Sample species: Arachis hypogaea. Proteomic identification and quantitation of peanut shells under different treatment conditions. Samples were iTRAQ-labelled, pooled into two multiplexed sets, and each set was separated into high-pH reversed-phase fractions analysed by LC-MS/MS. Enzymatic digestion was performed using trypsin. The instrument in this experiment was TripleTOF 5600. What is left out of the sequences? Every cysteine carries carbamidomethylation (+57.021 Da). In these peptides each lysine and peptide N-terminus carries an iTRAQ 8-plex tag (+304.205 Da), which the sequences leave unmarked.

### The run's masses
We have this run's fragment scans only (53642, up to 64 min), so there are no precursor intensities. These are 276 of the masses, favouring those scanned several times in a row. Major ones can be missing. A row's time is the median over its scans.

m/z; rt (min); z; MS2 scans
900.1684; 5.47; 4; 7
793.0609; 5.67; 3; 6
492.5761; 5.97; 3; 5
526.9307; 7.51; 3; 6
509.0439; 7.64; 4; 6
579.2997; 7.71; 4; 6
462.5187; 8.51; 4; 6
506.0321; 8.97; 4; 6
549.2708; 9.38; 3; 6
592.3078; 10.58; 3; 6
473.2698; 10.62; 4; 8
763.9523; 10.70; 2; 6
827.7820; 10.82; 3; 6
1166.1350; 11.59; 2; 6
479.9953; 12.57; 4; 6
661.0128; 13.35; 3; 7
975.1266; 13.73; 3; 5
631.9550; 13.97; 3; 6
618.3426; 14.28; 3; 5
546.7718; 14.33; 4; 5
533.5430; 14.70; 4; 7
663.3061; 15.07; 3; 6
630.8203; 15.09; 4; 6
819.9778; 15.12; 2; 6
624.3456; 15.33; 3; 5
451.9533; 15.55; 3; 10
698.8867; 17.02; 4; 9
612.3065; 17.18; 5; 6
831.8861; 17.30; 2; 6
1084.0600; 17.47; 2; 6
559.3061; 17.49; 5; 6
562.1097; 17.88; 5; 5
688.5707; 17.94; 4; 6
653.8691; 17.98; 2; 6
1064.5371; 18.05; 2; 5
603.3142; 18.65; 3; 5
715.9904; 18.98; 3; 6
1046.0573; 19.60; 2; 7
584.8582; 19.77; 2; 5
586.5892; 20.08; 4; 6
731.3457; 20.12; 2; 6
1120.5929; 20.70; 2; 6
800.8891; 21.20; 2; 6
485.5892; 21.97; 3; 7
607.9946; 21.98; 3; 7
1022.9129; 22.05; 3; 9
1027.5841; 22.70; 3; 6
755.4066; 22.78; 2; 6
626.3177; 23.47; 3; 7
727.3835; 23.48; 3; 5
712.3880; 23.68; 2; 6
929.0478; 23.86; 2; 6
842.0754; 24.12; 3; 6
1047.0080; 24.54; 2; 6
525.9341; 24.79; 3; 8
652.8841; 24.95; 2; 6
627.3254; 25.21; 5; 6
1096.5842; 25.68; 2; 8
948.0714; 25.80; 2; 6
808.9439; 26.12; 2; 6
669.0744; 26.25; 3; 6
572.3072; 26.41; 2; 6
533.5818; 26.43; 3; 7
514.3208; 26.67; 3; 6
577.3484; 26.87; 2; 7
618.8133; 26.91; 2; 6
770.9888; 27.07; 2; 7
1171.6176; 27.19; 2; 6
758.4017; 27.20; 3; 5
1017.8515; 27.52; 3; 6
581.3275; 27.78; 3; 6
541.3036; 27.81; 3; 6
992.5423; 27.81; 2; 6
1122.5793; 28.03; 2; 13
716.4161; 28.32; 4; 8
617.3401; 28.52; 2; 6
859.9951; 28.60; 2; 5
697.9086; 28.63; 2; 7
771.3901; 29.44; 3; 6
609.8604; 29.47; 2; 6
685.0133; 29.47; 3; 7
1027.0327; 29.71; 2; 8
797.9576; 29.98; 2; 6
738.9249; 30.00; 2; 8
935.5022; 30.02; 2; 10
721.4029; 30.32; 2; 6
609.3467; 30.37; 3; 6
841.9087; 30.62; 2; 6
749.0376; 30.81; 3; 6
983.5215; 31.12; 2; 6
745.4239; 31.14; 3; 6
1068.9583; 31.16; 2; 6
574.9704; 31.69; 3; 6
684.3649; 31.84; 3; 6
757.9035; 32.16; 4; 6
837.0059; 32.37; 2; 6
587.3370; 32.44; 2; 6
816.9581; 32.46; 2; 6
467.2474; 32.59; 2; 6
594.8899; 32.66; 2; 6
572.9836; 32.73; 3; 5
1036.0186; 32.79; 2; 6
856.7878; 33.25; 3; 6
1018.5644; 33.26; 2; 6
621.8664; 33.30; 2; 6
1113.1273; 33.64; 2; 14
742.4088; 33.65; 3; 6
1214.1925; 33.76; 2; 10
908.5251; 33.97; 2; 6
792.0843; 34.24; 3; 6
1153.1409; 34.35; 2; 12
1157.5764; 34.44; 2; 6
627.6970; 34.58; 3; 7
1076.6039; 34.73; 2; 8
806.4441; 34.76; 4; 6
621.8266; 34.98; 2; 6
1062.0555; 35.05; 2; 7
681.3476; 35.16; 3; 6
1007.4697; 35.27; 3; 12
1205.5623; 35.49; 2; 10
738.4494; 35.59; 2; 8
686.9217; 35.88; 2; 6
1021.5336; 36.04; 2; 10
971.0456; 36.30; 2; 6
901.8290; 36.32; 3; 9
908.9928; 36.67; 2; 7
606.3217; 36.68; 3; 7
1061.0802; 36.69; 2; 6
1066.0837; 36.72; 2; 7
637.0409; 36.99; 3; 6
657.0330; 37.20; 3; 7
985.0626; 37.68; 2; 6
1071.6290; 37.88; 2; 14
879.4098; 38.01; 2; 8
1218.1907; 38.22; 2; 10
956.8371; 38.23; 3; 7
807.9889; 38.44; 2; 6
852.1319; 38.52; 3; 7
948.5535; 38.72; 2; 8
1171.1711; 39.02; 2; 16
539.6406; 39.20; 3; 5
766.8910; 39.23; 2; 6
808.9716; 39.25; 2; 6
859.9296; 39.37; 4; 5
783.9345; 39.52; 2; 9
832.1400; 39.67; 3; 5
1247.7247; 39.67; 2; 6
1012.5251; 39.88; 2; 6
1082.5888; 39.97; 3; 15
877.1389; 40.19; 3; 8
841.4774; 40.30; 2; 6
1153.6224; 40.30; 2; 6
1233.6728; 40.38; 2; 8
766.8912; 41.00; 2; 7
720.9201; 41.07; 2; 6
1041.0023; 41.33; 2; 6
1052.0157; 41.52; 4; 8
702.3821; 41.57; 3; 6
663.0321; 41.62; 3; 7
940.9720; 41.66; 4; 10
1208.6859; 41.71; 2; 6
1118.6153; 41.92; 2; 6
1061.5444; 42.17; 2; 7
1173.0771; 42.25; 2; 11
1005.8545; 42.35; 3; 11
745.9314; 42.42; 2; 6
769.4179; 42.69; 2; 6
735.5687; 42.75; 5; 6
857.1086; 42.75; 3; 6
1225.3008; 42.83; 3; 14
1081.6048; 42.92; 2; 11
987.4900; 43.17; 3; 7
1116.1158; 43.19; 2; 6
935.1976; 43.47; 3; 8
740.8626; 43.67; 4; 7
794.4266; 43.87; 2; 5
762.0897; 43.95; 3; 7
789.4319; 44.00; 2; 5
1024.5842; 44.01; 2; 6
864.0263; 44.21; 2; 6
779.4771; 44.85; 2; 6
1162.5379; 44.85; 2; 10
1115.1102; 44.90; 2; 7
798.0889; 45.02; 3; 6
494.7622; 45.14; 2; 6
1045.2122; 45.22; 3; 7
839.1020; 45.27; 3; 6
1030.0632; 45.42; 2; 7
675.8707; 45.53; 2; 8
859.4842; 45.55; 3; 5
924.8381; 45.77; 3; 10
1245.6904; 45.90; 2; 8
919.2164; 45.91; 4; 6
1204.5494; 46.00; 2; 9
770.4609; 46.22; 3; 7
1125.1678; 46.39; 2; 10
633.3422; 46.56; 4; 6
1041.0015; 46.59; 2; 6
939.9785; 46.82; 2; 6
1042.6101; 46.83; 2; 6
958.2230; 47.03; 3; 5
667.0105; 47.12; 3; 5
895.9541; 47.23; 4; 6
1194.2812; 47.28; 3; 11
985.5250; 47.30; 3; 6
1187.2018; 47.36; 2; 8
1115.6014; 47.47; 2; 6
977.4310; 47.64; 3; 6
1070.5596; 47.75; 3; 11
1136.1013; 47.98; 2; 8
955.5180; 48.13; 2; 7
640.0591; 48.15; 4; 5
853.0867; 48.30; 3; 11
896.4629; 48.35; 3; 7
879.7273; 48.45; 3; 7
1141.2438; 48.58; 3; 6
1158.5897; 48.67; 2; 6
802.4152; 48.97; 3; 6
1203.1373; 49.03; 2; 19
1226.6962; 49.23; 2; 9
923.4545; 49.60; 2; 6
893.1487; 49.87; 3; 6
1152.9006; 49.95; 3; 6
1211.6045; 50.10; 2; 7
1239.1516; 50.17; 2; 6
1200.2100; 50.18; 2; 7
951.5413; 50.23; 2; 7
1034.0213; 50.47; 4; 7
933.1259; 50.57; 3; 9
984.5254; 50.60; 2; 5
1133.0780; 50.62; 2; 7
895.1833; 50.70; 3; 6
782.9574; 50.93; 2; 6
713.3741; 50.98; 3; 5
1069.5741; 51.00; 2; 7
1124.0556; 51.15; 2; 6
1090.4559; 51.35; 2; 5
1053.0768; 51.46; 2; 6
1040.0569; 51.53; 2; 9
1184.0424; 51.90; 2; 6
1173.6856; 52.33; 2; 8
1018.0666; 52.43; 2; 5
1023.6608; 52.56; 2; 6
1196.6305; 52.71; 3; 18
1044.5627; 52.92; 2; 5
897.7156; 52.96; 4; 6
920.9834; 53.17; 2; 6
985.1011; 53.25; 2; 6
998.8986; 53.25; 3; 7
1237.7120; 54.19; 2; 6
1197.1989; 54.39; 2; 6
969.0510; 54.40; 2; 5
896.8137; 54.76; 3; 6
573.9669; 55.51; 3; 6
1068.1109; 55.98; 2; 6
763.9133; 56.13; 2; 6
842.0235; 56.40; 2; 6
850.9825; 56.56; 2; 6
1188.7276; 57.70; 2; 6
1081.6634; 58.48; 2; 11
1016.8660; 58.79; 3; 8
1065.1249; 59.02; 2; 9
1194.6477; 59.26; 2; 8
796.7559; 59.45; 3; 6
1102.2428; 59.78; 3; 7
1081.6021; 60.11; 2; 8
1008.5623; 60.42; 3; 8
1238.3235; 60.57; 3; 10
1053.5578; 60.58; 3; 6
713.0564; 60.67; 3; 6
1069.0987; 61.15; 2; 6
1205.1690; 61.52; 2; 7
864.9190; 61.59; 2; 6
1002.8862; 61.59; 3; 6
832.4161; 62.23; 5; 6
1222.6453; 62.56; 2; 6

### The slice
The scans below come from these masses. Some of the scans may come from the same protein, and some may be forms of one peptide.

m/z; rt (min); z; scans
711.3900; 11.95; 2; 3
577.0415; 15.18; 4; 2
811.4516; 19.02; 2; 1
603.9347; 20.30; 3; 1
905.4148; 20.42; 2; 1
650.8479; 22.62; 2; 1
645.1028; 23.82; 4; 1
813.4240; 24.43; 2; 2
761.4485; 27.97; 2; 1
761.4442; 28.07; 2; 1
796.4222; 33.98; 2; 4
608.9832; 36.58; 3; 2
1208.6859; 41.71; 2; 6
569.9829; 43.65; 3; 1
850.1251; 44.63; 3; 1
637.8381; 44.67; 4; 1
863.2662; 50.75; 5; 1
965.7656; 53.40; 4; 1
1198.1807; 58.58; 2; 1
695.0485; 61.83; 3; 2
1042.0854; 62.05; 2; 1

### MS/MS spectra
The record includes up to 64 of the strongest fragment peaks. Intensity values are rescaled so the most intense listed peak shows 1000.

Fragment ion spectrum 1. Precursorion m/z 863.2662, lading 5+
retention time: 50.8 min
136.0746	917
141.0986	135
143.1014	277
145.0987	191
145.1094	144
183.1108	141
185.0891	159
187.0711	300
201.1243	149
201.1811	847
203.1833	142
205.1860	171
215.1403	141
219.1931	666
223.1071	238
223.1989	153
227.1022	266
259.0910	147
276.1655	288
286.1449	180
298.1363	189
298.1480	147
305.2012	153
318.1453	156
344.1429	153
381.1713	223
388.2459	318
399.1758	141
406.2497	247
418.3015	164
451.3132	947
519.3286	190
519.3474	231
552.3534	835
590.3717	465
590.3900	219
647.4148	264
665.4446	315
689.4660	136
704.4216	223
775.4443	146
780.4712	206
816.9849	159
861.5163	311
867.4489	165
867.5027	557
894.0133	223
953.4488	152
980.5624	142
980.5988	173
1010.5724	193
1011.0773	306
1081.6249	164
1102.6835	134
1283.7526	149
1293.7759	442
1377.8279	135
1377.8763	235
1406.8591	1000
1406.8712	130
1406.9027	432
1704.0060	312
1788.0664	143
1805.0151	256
Top hit: TIAVGDKLPEATFSYLDDAGEVQTTTISDLTK (prob. 0.90)
Protein: Glutaredoxin-dependent peroxiredoxin (Ahy_B03g062420, A0A444ZU75)
Marked peaks:
- 451.3132: y1
- 136.0746: immonium Y
- 552.3534: y2
- 867.5027: y5
- 1293.7759: b7
- 665.4446: y3
- 1704.0060: b11
- 1011.0773: b14-H2O^2
- 647.4148: b7^2
- 1805.0151: b12
- 406.2497: b1
- 519.3474: b2
- 704.4216: internal-VGDK
- 894.0133: b12-H2O^2
- 590.3900: b3
- 780.4712: y4
- 298.1363: internal-PEA
- 980.5988: y6
- 1081.6249: y7
- 816.9849: b10^2
- 344.1429: internal-LDD
- 1283.7526: y9
- 1788.0664: b12-NH3
- 1406.8712: b8

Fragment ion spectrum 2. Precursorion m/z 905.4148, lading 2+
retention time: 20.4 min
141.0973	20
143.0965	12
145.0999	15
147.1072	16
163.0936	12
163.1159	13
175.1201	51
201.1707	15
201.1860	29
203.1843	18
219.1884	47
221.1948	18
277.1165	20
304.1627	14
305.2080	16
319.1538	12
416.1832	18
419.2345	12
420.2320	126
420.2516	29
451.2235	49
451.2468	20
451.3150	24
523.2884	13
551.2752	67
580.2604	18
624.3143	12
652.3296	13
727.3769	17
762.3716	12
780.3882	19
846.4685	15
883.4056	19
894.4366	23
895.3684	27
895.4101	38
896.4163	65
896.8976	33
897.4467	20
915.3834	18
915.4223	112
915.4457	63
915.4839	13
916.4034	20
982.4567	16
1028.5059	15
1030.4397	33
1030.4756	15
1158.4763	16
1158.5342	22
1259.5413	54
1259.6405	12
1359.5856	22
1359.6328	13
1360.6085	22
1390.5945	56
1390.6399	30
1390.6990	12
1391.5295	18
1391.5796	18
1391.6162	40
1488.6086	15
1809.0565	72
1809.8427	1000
Top hit: DMTQDSTFEFER (prob. 0.99)
Protein: Large ribosomal subunit protein eL24-related N-terminal domain-containing protein (Ahy_A05g023554, A0A445D3V2)
Marked peaks:
- 420.2320: b1
- 915.4223: y7
- 551.2752: b2
- 896.4163: precursor-H2O^2
- 1390.5945: y11
- 1259.5413: y10
- 175.1201: y1
- 451.2235: y3
- 895.4101: b5
- 896.8976: precursor-NH3^2
- 1030.4397: y8
- 1359.5856: b9
- 780.3882: b4
- 982.4567: b6
- 304.1627: y2
- 523.2884: a2
- 652.3296: b3
- 762.3716: b4-H2O

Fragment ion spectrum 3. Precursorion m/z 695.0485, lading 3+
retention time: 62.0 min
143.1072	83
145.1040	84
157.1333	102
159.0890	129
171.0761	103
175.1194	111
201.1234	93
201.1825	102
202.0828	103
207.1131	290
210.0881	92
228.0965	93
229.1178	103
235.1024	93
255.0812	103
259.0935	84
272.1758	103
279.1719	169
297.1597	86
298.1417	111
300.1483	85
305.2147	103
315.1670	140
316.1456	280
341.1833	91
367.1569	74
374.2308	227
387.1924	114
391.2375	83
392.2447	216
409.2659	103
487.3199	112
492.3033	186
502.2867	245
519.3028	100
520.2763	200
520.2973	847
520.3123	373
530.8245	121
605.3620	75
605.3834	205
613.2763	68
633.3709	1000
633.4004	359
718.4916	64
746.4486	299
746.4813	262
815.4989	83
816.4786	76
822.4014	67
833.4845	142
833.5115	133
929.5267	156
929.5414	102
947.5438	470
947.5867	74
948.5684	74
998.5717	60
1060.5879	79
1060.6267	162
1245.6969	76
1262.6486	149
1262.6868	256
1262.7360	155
Top hit: SQILSNLSDLALGTSFL (prob. 0.99)
Protein: Cleavage and polyadenylation specificity factor 160 kDa subunit (Ahy_B05g074157, A0A444YY22)
Marked peaks:
- 520.2973: b2
- 947.5438: b6
- 746.4813: b4
- 1262.6868: b9
- 502.2867: b2-H2O
- 392.2447: b1
- 605.3834: a3
- 492.3033: a2
- 279.1719: y2
- 1060.6267: b7
- 315.1670: internal-LSN
- 833.5115: b5
- 305.2147: cleaved tag
- 929.5414: b6-H2O
- 815.4989: b5-H2O
- 816.4786: b5-NH3

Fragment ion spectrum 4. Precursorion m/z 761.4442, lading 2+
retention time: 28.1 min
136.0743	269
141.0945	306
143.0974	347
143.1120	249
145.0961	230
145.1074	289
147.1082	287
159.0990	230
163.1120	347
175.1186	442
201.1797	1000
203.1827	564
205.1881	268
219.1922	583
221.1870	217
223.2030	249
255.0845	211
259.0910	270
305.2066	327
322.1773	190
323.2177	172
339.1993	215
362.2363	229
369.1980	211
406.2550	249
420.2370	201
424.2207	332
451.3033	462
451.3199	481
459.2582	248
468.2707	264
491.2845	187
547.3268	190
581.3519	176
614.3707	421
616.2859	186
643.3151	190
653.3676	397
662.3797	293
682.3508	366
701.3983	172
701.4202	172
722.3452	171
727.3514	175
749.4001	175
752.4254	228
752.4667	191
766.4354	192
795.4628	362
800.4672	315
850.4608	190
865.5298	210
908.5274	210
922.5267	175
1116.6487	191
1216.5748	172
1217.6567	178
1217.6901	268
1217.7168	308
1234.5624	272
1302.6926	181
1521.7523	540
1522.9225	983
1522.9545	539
Top hit: TFELLYK (prob. 0.90)
Protein: AP-4 complex subunit epsilon (Ahy_Scaffold1g107287, A0A444WV44)
Marked peaks:
- 451.3199: y1
- 614.3707: y2
- 682.3508: b3
- 795.4628: b4
- 305.2066: cleaved tag
- 136.0743: immonium Y
- 406.2550: b1
- 908.5274: b5
- 1116.6487: y6

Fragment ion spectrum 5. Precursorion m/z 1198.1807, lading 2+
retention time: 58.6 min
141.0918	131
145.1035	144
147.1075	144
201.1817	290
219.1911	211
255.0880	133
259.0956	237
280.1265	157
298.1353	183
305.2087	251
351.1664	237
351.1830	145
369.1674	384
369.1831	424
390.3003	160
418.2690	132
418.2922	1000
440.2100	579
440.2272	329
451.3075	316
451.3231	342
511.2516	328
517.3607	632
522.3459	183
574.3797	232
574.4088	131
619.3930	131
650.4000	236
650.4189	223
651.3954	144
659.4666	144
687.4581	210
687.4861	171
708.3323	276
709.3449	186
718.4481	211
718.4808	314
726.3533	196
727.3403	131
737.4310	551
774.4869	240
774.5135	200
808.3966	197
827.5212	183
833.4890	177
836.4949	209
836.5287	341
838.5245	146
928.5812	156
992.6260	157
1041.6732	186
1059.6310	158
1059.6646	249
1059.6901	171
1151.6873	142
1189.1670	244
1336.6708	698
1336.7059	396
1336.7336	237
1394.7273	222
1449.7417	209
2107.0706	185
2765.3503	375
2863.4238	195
Top hit: LVGLSATLPNYEDVALFLR (prob. 0.99)
Protein: RNA helicase (Ahy_A02g005841, A0A445E8L3)
Marked peaks:
- 418.2922: b1
- 517.3607: b2
- 1336.7059: y11
- 305.2087: cleaved tag
- 1059.6646: b8
- 1189.1670: precursor-H2O^2
- 574.3797: b3
- 718.4481: y6
- 687.4581: b4
- 1449.7417: y12
- 774.5135: b5
- 1041.6732: b8-H2O
- 827.5212: b6-H2O
- 833.4890: y7
- 390.3003: a1
- 928.5812: b7-H2O
- 659.4666: a4
- 619.3930: y5

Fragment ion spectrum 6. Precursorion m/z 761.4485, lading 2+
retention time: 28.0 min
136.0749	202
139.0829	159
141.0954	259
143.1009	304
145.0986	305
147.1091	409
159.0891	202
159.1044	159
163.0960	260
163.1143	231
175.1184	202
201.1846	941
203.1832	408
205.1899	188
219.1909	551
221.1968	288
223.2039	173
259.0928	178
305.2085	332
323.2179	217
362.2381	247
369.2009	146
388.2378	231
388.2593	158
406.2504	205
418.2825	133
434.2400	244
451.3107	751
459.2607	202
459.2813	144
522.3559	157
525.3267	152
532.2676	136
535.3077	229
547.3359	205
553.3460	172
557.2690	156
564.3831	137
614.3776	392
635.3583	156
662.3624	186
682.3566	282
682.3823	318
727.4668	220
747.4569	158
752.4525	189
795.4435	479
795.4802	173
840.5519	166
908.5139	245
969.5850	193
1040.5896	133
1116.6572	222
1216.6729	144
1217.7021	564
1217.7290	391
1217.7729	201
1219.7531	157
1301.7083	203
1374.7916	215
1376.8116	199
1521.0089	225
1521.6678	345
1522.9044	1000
Same precursor as scan 4 and at about the same time. Shared peaks include that scan's y1, y2 and y6.
Top hit: TFELLYK (prob. 0.99)
Protein: AP-4 complex subunit epsilon (Ahy_Scaffold1g107287, A0A444WV44)
Marked peaks:
- 451.3107: y1
- 795.4435: b4
- 614.3776: y2
- 305.2085: cleaved tag
- 682.3823: b3
- 535.3077: b2-H2O
- 1116.6572: y6
- 727.4668: y3
- 136.0749: immonium Y
- 969.5850: y5
- 752.4525: precursor-H2O^2
- 840.5519: y4
- 525.3267: a2

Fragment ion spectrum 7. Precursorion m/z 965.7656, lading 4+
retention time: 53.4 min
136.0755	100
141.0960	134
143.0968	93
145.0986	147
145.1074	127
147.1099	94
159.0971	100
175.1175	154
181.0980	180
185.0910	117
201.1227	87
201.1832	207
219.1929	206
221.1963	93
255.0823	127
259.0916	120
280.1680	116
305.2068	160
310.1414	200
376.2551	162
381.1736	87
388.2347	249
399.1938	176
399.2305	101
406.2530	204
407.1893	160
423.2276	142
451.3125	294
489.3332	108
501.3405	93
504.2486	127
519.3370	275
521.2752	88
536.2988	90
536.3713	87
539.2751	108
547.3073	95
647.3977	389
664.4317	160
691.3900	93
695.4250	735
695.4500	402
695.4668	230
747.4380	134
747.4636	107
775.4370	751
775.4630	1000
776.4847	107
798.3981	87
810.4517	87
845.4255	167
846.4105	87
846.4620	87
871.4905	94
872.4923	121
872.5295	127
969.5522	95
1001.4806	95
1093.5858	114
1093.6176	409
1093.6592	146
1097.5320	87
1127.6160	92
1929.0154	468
Top hit: TIQQPPPPDLLDFSDEPTVTSALPSVDPFK (prob. 0.90)
Protein: AP-4 complex subunit epsilon (Ahy_Scaffold1g107287, A0A444WV44)
Marked peaks:
- 775.4630: b4
- 1093.6176: y7
- 695.4500: y3
- 647.3977: b3
- 451.3125: y1
- 519.3370: b2
- 406.2530: b1
- 305.2068: cleaved tag
- 407.1893: internal-PPPD
- 872.5295: b5
- 747.4636: a4
- 547.3073: y7^2
- 969.5522: b6
- 501.3405: b2-H2O
- 536.2988: internal-PPDLL
- 810.4517: y4

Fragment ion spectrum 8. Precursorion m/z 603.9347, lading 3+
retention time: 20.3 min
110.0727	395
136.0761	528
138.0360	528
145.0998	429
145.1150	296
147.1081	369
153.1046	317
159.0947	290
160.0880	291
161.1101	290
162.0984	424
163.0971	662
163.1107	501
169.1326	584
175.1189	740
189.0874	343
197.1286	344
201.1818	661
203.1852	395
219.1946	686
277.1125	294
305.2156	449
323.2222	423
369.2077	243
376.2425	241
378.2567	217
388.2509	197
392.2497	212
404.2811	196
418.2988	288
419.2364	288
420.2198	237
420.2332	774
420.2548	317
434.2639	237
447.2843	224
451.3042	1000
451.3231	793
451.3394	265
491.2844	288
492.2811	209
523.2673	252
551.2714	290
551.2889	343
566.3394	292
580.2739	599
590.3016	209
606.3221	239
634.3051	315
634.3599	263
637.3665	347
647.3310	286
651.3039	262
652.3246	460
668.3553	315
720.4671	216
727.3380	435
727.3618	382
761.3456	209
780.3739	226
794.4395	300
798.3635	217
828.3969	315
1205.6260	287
The same neutral mass as scan 2, at another charge and at about the same time. Shared peaks include that scan's b1, b2, b3, b4 and y1.
Top hit: DMTQDSTFEFER (prob. 0.99)
Protein: Large ribosomal subunit protein eL24-related N-terminal domain-containing protein (Ahy_A05g023554, A0A445D3V2)
Marked peaks:
- 420.2332: b1
- 175.1189: y1
- 580.2739: y4
- 652.3246: b3
- 727.3380: y5
- 634.3051: b3-H2O
- 828.3969: y6
- 551.2714: b2
- 780.3739: b4
- 392.2497: a1

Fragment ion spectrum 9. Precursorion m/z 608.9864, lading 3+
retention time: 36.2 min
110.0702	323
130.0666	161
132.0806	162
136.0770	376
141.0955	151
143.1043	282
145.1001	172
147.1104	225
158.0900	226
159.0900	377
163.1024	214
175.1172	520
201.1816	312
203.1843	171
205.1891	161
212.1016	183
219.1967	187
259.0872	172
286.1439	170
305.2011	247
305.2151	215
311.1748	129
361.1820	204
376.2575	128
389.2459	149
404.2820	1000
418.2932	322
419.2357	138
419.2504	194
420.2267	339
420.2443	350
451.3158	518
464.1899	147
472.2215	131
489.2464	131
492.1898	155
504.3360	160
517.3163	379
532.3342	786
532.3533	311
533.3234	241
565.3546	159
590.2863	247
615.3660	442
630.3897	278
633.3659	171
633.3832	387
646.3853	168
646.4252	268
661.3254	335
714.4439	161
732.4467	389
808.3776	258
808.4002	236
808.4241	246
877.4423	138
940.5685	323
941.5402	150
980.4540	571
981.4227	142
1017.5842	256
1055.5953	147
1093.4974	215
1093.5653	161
Top hit: VQTVLGDFATQGER (prob. 0.99)
Protein: C2 domain-containing protein (Ahy_A01g000046, A0A445EJD8)
Marked peaks:
- 404.2820: b1
- 532.3342: b2
- 980.4540: y9
- 175.1172: y1
- 615.3660: b3-H2O
- 732.4467: b4
- 633.3832: b3
- 661.3254: y6
- 1017.5842: b7
- 590.2863: y5
- 808.4002: y7
- 158.0900: y1-NH3
- 361.1820: y3
- 714.4439: b4-H2O
- 504.3360: a2
- 489.2464: y4
- 472.2215: y4-NH3

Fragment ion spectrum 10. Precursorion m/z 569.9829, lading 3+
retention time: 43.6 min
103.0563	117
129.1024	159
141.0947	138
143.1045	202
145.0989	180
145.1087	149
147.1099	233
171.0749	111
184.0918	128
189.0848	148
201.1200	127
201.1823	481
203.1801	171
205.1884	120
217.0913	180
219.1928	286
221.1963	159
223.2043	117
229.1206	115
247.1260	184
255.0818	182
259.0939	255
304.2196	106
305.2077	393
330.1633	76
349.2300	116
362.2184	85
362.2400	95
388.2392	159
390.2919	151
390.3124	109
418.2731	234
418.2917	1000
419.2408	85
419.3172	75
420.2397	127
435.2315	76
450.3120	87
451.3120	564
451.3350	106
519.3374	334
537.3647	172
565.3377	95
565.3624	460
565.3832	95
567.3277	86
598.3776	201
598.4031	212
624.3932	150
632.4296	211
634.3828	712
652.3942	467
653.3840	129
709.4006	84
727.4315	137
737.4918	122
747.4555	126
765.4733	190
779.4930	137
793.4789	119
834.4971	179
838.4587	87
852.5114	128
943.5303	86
Top hit: LFSLSEEFK (prob. 0.99)
Protein: RNA helicase (Ahy_A02g005841, A0A445E8L3)
Marked peaks:
- 418.2917: b1
- 634.3828: b3-H2O
- 451.3120: y1
- 652.3942: b3
- 565.3624: b2
- 305.2077: cleaved tag
- 598.3776: y2
- 765.4733: b4
- 834.4971: b5-H2O
- 537.3647: a2
- 390.2919: a1
- 624.3932: a3
- 727.4315: y3
- 852.5114: b5
- 747.4555: b4-H2O
- 838.4587: y4-H2O
- 709.4006: y3-H2O
- 330.1633: internal-LSE

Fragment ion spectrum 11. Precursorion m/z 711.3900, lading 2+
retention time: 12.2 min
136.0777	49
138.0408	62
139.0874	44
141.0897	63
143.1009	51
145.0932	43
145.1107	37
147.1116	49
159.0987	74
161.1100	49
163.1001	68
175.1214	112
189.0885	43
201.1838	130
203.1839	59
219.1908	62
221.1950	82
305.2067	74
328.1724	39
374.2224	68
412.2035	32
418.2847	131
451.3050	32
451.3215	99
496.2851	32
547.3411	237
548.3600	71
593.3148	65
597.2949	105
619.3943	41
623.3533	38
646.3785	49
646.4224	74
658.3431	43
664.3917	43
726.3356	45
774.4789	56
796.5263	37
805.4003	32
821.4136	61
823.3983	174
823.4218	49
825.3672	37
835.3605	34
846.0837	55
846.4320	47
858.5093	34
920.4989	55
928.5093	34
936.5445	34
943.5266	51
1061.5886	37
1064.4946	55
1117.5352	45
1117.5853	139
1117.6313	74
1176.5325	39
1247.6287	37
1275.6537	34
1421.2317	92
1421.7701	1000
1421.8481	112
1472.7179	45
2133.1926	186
Top hit: SSNVEVIVDR (prob. 0.90)
Protein: AP-4 complex subunit epsilon (Ahy_Scaffold1g107287, A0A444WV44)
Marked peaks:
- 175.1214: y1
- 593.3148: b3
- 920.4989: b6
- 943.5266: y8

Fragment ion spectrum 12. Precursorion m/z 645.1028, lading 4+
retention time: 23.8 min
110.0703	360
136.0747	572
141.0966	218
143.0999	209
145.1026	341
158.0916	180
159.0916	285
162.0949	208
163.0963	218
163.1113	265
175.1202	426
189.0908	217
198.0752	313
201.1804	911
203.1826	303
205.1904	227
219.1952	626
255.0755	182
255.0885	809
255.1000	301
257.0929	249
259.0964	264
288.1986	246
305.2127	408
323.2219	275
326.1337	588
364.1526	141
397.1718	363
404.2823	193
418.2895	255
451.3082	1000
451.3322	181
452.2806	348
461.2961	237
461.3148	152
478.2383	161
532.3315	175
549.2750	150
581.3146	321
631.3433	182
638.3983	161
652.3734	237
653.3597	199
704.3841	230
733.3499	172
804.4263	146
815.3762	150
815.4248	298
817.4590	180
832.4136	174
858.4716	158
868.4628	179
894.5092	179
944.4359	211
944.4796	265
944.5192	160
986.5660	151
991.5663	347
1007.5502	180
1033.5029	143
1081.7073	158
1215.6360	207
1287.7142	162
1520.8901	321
Top hit: FEAYELPKPPMQSK (prob. 0.99)
Protein: AP-4 complex subunit epsilon (Ahy_Scaffold1g107287, A0A444WV44)
Marked peaks:
- 136.0747: immonium Y
- 305.2127: cleaved tag
- 452.2806: b1
- 991.5663: y6
- 581.3146: b2
- 1520.8901: y8
- 815.4248: b4
- 944.4796: b5
- 652.3734: b3
- 894.5092: y5

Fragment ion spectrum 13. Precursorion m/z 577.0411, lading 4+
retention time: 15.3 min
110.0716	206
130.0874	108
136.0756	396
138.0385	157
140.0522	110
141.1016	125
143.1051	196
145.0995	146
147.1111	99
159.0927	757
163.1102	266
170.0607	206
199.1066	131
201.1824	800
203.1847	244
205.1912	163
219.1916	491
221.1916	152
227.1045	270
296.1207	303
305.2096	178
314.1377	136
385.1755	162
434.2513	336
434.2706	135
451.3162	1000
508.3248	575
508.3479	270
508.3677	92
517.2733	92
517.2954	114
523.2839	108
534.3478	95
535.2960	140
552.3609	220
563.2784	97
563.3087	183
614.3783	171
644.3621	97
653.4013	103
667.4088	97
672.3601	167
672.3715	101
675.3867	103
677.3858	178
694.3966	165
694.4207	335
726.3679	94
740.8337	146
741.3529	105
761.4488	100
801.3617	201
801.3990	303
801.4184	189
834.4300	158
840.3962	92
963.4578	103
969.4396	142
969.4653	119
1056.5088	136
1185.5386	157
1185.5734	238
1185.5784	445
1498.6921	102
Top hit: ETHEPTGEPESLWGK (prob. 0.99)
Protein: RNA helicase (Ahy_A02g005841, A0A445E8L3)
Marked peaks:
- 451.3162: y1
- 159.0927: immonium W
- 434.2513: b1
- 694.4207: y3
- 801.3990: b4
- 508.3479: y2
- 1185.5734: b8
- 110.0716: immonium H
- 305.2096: cleaved tag
- 677.3858: y3-NH3
- 672.3601: b3
- 740.8337: b11-H2O^2
- 535.2960: b2
- 1056.5088: b7
- 517.2954: b2-H2O
- 1498.6921: b11
- 644.3621: a3

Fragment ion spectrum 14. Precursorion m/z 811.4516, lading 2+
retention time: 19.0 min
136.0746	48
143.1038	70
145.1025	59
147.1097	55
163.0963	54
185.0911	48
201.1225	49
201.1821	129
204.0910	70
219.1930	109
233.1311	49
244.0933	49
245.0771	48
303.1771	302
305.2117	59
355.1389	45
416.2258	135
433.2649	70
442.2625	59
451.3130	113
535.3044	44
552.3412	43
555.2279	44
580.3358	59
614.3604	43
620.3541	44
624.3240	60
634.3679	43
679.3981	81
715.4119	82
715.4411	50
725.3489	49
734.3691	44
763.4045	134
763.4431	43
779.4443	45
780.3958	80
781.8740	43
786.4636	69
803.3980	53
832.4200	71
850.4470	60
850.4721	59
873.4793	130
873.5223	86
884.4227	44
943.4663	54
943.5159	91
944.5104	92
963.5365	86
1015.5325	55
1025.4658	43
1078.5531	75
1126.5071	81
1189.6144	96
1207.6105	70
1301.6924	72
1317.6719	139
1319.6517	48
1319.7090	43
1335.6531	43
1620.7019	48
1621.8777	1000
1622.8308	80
Top hit: QFVGGNLALDQR (prob. 0.90)
Protein: RNA helicase (Ahy_A02g005841, A0A445E8L3)
Marked peaks:
- 1621.8777: precursor
- 303.1771: y2
- 1189.6144: y11
- 679.3981: b3
- 1301.6924: b10-H2O
- 433.2649: b1
- 580.3358: b2
- 1319.7090: b10
- 552.3412: a2

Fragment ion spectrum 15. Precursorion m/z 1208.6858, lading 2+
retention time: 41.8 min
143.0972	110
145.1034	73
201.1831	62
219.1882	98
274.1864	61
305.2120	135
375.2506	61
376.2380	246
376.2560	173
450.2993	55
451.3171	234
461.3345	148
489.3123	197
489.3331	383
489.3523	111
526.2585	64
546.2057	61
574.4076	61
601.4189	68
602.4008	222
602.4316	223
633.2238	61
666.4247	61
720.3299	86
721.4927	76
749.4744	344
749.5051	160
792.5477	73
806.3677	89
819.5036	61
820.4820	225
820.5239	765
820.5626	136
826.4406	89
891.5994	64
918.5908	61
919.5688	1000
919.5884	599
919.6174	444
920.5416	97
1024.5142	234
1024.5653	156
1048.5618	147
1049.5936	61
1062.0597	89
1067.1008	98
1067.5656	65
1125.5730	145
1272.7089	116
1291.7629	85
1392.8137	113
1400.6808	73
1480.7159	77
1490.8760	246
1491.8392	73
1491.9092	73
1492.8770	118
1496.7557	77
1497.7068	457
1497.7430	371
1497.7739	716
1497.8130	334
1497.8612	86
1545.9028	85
Top hit: AILFAVPGAFTPTCSQK (prob. 0.99)
Protein: Glutaredoxin-dependent peroxiredoxin (Ahy_B03g062420, A0A444ZU75)
Marked peaks:
- 820.5239: b5
- 1497.7739: y11
- 919.5884: b6
- 489.3331: b2
- 749.4744: b4
- 451.3171: y1
- 376.2560: b1
- 461.3345: a2
- 1125.5730: y7
- 305.2120: cleaved tag
- 1392.8137: b11
- 826.4406: y4
- 1291.7629: b10
- 1480.7159: y11-NH3
- 721.4927: a4
- 891.5994: a6

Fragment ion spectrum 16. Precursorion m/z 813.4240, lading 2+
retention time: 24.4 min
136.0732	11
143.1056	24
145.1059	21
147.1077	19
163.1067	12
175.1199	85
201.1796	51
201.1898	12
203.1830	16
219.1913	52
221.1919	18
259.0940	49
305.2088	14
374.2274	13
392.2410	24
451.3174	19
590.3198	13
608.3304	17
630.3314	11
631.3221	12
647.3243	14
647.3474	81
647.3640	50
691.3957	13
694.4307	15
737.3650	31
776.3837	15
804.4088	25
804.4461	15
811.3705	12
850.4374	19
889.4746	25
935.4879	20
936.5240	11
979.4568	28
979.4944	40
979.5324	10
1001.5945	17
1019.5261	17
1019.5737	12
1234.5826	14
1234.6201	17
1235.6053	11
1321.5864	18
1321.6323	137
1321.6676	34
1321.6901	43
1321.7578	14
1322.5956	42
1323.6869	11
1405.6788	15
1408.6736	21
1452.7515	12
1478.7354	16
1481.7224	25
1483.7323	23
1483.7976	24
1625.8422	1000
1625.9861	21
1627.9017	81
Top hit: SSEELEPFLDR (prob. 0.99)
Protein: RNA helicase (Ahy_A02g005841, A0A445E8L3)
Marked peaks:
- 175.1199: y1
- 647.3474: y5
- 979.4944: b6
- 737.3650: b4
- 804.4088: precursor-H2O^2
- 889.4746: y7
- 392.2410: b1
- 850.4374: b5
- 608.3304: b3
- 776.3837: y6
- 1234.5826: y10
- 305.2088: cleaved tag
- 590.3198: b3-H2O
- 630.3314: y5-NH3

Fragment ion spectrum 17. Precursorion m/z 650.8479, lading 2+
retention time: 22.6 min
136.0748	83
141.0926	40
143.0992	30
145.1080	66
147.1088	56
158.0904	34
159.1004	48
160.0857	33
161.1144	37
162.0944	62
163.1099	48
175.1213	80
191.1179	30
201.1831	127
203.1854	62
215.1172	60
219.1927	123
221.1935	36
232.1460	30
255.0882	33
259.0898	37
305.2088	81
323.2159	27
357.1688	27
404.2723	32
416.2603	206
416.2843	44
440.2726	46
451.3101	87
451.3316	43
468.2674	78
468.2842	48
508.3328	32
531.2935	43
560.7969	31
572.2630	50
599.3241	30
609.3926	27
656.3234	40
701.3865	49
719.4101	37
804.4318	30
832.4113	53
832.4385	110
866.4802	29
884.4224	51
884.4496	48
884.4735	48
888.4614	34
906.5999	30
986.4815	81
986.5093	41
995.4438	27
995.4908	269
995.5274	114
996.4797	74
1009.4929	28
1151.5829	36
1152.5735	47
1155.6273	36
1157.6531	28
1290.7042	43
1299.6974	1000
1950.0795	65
Top hit: YMGIDALGR picked at isotope +1 (prob. 0.98)
Protein: AP-4 complex subunit epsilon (Ahy_Scaffold1g107287, A0A444WV44)
Marked peaks:
- 416.2603: y4
- 832.4385: y8
- 136.0748: immonium Y
- 175.1213: y1
- 215.1172: y2-NH3
- 701.3865: y7
- 468.2842: b1
- 884.4496: b5
- 440.2726: a1
- 531.2935: y5
- 158.0904: y1-NH3
- 599.3241: b2
- 232.1460: y2

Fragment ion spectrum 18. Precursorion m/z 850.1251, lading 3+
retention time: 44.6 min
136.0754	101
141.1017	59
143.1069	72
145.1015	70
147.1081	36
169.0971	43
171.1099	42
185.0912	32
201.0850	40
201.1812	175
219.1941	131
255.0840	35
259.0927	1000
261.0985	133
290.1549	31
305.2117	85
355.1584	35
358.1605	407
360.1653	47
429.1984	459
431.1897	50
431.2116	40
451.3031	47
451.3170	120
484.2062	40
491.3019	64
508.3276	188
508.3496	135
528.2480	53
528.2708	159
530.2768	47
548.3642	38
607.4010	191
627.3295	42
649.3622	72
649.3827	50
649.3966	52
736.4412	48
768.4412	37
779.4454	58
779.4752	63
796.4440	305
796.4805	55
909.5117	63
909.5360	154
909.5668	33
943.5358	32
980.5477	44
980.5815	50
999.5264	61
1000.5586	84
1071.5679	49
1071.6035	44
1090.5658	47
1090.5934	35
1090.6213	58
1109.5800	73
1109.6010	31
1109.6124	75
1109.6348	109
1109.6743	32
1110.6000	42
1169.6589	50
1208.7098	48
Top hit: SVTGFLAEVYSPAADEVGK (prob. 0.99)
Protein: RNA helicase (Ahy_A06g027246, A0A445CN09)
Marked peaks:
- 796.4440: b5
- 607.4010: y3
- 909.5360: b6
- 508.3496: y2
- 451.3170: y1
- 136.0754: immonium Y
- 305.2117: cleaved tag
- 1109.6124: b8
- 649.3827: b4
- 980.5815: b7
- 736.4412: y4
- 484.2062: internal-PAADE
- 355.1584: internal-PAAD
- 1090.5934: y8

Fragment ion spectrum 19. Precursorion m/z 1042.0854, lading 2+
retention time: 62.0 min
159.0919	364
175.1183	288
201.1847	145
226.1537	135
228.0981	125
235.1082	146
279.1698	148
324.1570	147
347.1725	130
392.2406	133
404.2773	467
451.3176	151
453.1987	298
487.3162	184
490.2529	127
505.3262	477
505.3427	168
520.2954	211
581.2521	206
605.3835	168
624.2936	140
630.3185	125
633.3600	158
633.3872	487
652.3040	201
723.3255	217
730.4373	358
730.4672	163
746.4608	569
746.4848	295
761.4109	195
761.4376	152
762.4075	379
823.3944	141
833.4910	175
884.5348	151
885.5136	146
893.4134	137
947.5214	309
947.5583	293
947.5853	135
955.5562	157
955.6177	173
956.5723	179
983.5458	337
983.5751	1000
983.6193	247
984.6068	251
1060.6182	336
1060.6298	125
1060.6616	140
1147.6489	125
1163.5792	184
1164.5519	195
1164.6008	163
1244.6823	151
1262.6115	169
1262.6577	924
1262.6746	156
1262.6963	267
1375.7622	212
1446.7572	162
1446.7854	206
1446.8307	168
The same neutral mass as scan 3, at another charge and at about the same time. Shared peaks include that scan's b1, b2, b6, b7, b9 and y2.
Top hit: SQILSNLSDLALGTSFL (prob. 0.99)
Protein: Cleavage and polyadenylation specificity factor 160 kDa subunit (Ahy_B05g074157, A0A444YY22)
Marked peaks:
- 746.4608: b4
- 633.3872: b3
- 947.5583: b6
- 1262.6963: b9
- 1375.7622: b10
- 520.2954: b2
- 833.4910: b5
- 605.3835: a3
- 1446.8307: b11
- 1244.6823: b9-H2O
- 279.1698: y2
- 392.2406: b1
- 1147.6489: b8
- 1060.6298: b7

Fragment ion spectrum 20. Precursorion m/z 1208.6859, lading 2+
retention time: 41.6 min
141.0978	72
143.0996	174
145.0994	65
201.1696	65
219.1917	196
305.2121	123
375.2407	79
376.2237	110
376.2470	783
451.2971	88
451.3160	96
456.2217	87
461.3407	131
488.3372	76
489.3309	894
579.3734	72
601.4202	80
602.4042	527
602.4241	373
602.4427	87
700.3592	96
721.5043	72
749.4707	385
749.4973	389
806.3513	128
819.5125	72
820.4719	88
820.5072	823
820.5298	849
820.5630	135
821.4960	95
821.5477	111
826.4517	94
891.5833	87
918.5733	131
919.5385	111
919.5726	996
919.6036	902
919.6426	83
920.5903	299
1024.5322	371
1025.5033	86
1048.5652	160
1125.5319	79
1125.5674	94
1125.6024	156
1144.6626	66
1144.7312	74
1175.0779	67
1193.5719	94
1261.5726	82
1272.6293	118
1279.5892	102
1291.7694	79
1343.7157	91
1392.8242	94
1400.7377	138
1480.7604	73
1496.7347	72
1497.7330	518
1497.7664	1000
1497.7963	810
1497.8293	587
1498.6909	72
The same precursor as scan 15 and at about the same time. Shared peaks include scan 15's b2, b5, b6, b10, b11, y1, y4 and y11.
Top hit: AILFAVPGAFTPTCSQK (prob. 0.99)
Protein: Glutaredoxin-dependent peroxiredoxin (Ahy_B03g062420, A0A444ZU75)
Marked peaks:
- 1497.7664: y11
- 919.6036: b6
- 489.3309: b2
- 820.5298: b5
- 376.2470: b1
- 749.4973: b4
- 602.4241: b3
- 1024.5322: y6
- 1125.6024: y7
- 1400.7377: y10
- 461.3407: a2
- 305.2121: cleaved tag
- 451.3160: y1
- 826.4517: y4
- 1392.8242: b11
- 1343.7157: y9
- 1291.7694: b10
- 1144.7312: b9
- 1480.7604: y11-NH3
- 579.3734: y2

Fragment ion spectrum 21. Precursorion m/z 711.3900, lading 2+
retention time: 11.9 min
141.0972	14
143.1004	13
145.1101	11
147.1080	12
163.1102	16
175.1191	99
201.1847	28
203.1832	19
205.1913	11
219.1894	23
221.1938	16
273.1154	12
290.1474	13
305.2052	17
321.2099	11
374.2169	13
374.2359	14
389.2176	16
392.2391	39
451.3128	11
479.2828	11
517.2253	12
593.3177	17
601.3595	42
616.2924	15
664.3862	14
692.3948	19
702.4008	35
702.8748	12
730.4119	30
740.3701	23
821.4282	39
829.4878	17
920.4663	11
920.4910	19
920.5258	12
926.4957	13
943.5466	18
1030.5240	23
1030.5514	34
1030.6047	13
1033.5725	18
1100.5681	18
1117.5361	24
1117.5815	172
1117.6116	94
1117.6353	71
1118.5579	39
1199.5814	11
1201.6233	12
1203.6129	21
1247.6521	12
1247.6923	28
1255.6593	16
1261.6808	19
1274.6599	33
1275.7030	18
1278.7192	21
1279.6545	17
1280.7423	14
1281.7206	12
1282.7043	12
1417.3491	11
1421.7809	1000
Same precursor as scan 11 and at about the same time. Shared peaks include that scan's b3, b6 and y1.
Top hit: SSNVEVIVDR (prob. 0.99)
Protein: AP-4 complex subunit epsilon (Ahy_Scaffold1g107287, A0A444WV44)
Marked peaks:
- 175.1191: y1
- 601.3595: y5
- 392.2391: b1
- 821.4282: b5
- 702.4008: precursor-H2O^2
- 1030.5514: y9
- 730.4119: y6
- 1247.6923: b9
- 692.3948: b4
- 920.4910: b6
- 1033.5725: b7
- 593.3177: b3
- 829.4878: y7
- 389.2176: y3
- 926.4957: y8-NH3
- 290.1474: y2
- 273.1154: y2-NH3
- 702.8748: precursor-NH3^2
- 479.2828: b2

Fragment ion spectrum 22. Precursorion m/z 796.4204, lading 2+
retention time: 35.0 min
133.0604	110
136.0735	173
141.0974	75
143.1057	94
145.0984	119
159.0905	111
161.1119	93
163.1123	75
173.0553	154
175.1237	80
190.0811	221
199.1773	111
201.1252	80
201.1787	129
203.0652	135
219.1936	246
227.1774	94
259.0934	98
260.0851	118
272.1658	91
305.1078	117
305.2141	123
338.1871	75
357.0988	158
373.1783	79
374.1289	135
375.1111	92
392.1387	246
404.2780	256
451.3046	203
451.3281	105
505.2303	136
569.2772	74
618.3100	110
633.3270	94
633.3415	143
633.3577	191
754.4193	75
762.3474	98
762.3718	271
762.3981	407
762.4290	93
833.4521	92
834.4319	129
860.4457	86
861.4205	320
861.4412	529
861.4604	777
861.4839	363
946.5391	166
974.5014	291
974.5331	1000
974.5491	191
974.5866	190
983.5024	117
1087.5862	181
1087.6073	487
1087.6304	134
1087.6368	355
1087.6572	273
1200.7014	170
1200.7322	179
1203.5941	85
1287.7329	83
Top hit: VNDEVLLLSDGN (prob. 0.99)
Protein: Glutaredoxin-dependent peroxiredoxin (Ahy_B03g062420, A0A444ZU75)
Marked peaks:
- 861.4604: b5
- 762.3981: b4
- 404.2780: b1
- 392.1387: y4
- 190.0811: y2
- 974.5491: b6
- 633.3577: b3
- 1200.7014: b8
- 173.0553: y2-NH3
- 505.2303: y5
- 374.1289: y4-H2O
- 1087.6304: b7
- 305.2141: cleaved tag
- 260.0851: internal-SDG
- 305.1078: y3
- 133.0604: y1
- 618.3100: y6
- 375.1111: y4-NH3
- 1287.7329: b9

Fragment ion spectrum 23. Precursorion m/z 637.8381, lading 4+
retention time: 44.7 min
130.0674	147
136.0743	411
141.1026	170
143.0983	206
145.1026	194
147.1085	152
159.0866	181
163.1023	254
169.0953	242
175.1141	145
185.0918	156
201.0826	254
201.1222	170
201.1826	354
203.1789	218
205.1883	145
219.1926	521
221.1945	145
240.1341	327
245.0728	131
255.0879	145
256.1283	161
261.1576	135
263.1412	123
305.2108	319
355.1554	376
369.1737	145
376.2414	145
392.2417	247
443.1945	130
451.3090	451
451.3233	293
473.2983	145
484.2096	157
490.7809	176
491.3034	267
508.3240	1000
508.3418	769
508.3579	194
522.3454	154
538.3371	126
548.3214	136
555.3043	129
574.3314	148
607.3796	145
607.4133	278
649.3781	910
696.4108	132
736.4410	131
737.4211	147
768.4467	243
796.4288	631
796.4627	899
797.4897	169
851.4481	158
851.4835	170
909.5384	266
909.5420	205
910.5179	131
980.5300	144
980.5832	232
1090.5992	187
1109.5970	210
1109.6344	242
Same neutral mass as scan 18, at another charge and at about the same time. Recurring here: scan 18's b6, b7, b8, y1, y2, y3, y4 and y8.
Top hit: SVTGFLAEVYSPAADEVGK (prob. 0.99)
Protein: RNA helicase (Ahy_A06g027246, A0A445CN09)
Marked peaks:
- 649.3781: b4
- 796.4627: b5
- 508.3418: y2
- 136.0743: immonium Y
- 240.1341: internal-PAA
- 451.3233: y1
- 607.4133: y3
- 491.3034: b2
- 909.5384: b6
- 392.2417: b1
- 980.5832: b7
- 1109.5970: b8
- 1090.5992: y8
- 851.4835: y5
- 256.1283: internal-SPA
- 484.2096: internal-PAADE
- 473.2983: b2-H2O
- 736.4410: y4

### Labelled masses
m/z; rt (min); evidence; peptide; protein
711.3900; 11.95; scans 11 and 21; SSNVEVIVDR; AP-4 complex subunit epsilon (A0A444WV44)
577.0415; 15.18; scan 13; ETHEPTGEPESLWGK; RNA helicase (A0A445E8L3)
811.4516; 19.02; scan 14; QFVGGNLALDQR; RNA helicase (A0A445E8L3)
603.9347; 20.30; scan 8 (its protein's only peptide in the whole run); DMTQDSTFEFER; Large ribosomal subunit protein eL24-related N-terminal domain-containing protein (A0A445D3V2) (rests on one peptide)
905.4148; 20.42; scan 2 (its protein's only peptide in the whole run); DMTQDSTFEFER; Large ribosomal subunit protein eL24-related N-terminal domain-containing protein (A0A445D3V2) (rests on one peptide)
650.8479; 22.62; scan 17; YMGIDALGR picked at isotope +1; AP-4 complex subunit epsilon (A0A444WV44)
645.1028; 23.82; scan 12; FEAYELPKPPMQSK; AP-4 complex subunit epsilon (A0A444WV44)
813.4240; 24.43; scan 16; SSEELEPFLDR; RNA helicase (A0A445E8L3)
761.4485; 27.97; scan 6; TFELLYK; AP-4 complex subunit epsilon (A0A444WV44)
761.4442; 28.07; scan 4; TFELLYK; AP-4 complex subunit epsilon (A0A444WV44)
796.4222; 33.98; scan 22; VNDEVLLLSDGN; Glutaredoxin-dependent peroxiredoxin (A0A444ZU75)
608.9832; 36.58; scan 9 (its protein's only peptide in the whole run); VQTVLGDFATQGER; C2 domain-containing protein (A0A445EJD8) (rests on one peptide)
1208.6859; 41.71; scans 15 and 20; AILFAVPGAFTPTCSQK; Glutaredoxin-dependent peroxiredoxin (A0A444ZU75)
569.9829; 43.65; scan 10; LFSLSEEFK; RNA helicase (A0A445E8L3)
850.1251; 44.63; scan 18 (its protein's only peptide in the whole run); SVTGFLAEVYSPAADEVGK; RNA helicase (A0A445CN09) (rests on one peptide)
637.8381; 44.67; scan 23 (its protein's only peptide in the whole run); SVTGFLAEVYSPAADEVGK; RNA helicase (A0A445CN09) (rests on one peptide)
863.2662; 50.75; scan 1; TIAVGDKLPEATFSYLDDAGEVQTTTISDLTK; Glutaredoxin-dependent peroxiredoxin (A0A444ZU75)
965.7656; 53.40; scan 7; TIQQPPPPDLLDFSDEPTVTSALPSVDPFK; AP-4 complex subunit epsilon (A0A444WV44)
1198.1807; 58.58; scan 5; LVGLSATLPNYEDVALFLR; RNA helicase (A0A445E8L3)
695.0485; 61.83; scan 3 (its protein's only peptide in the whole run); SQILSNLSDLALGTSFL; Cleavage and polyadenylation specificity factor 160 kDa subunit (A0A444YY22) (rests on one peptide)
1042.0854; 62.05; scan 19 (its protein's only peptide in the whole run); SQILSNLSDLALGTSFL; Cleavage and polyadenylation specificity factor 160 kDa subunit (A0A444YY22) (rests on one peptide)

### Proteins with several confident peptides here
- Scans 1, 15, 20 and 22: 3 peptides of Glutaredoxin-dependent peroxiredoxin (Ahy_B03g062420, A0A444ZU75). These scans cover residues 70-101, 105-121 and 161-172 of its 231 residues.
- Scans 4, 6, 7, 11, 12, 17 and 21: 5 peptides of AP-4 complex subunit epsilon (Ahy_Scaffold1g107287, A0A444WV44). These scans cover residues 343-351, 382-388, 392-401, 683-696 and 841-870 of its 973 residues.
- Scans 5, 10, 13, 14 and 16: 5 peptides of RNA helicase (Ahy_A02g005841, A0A445E8L3). These scans cover residues 35-49, 682-700, 1051-1059, 1702-1712 and 2011-2022 of its 2252 residues.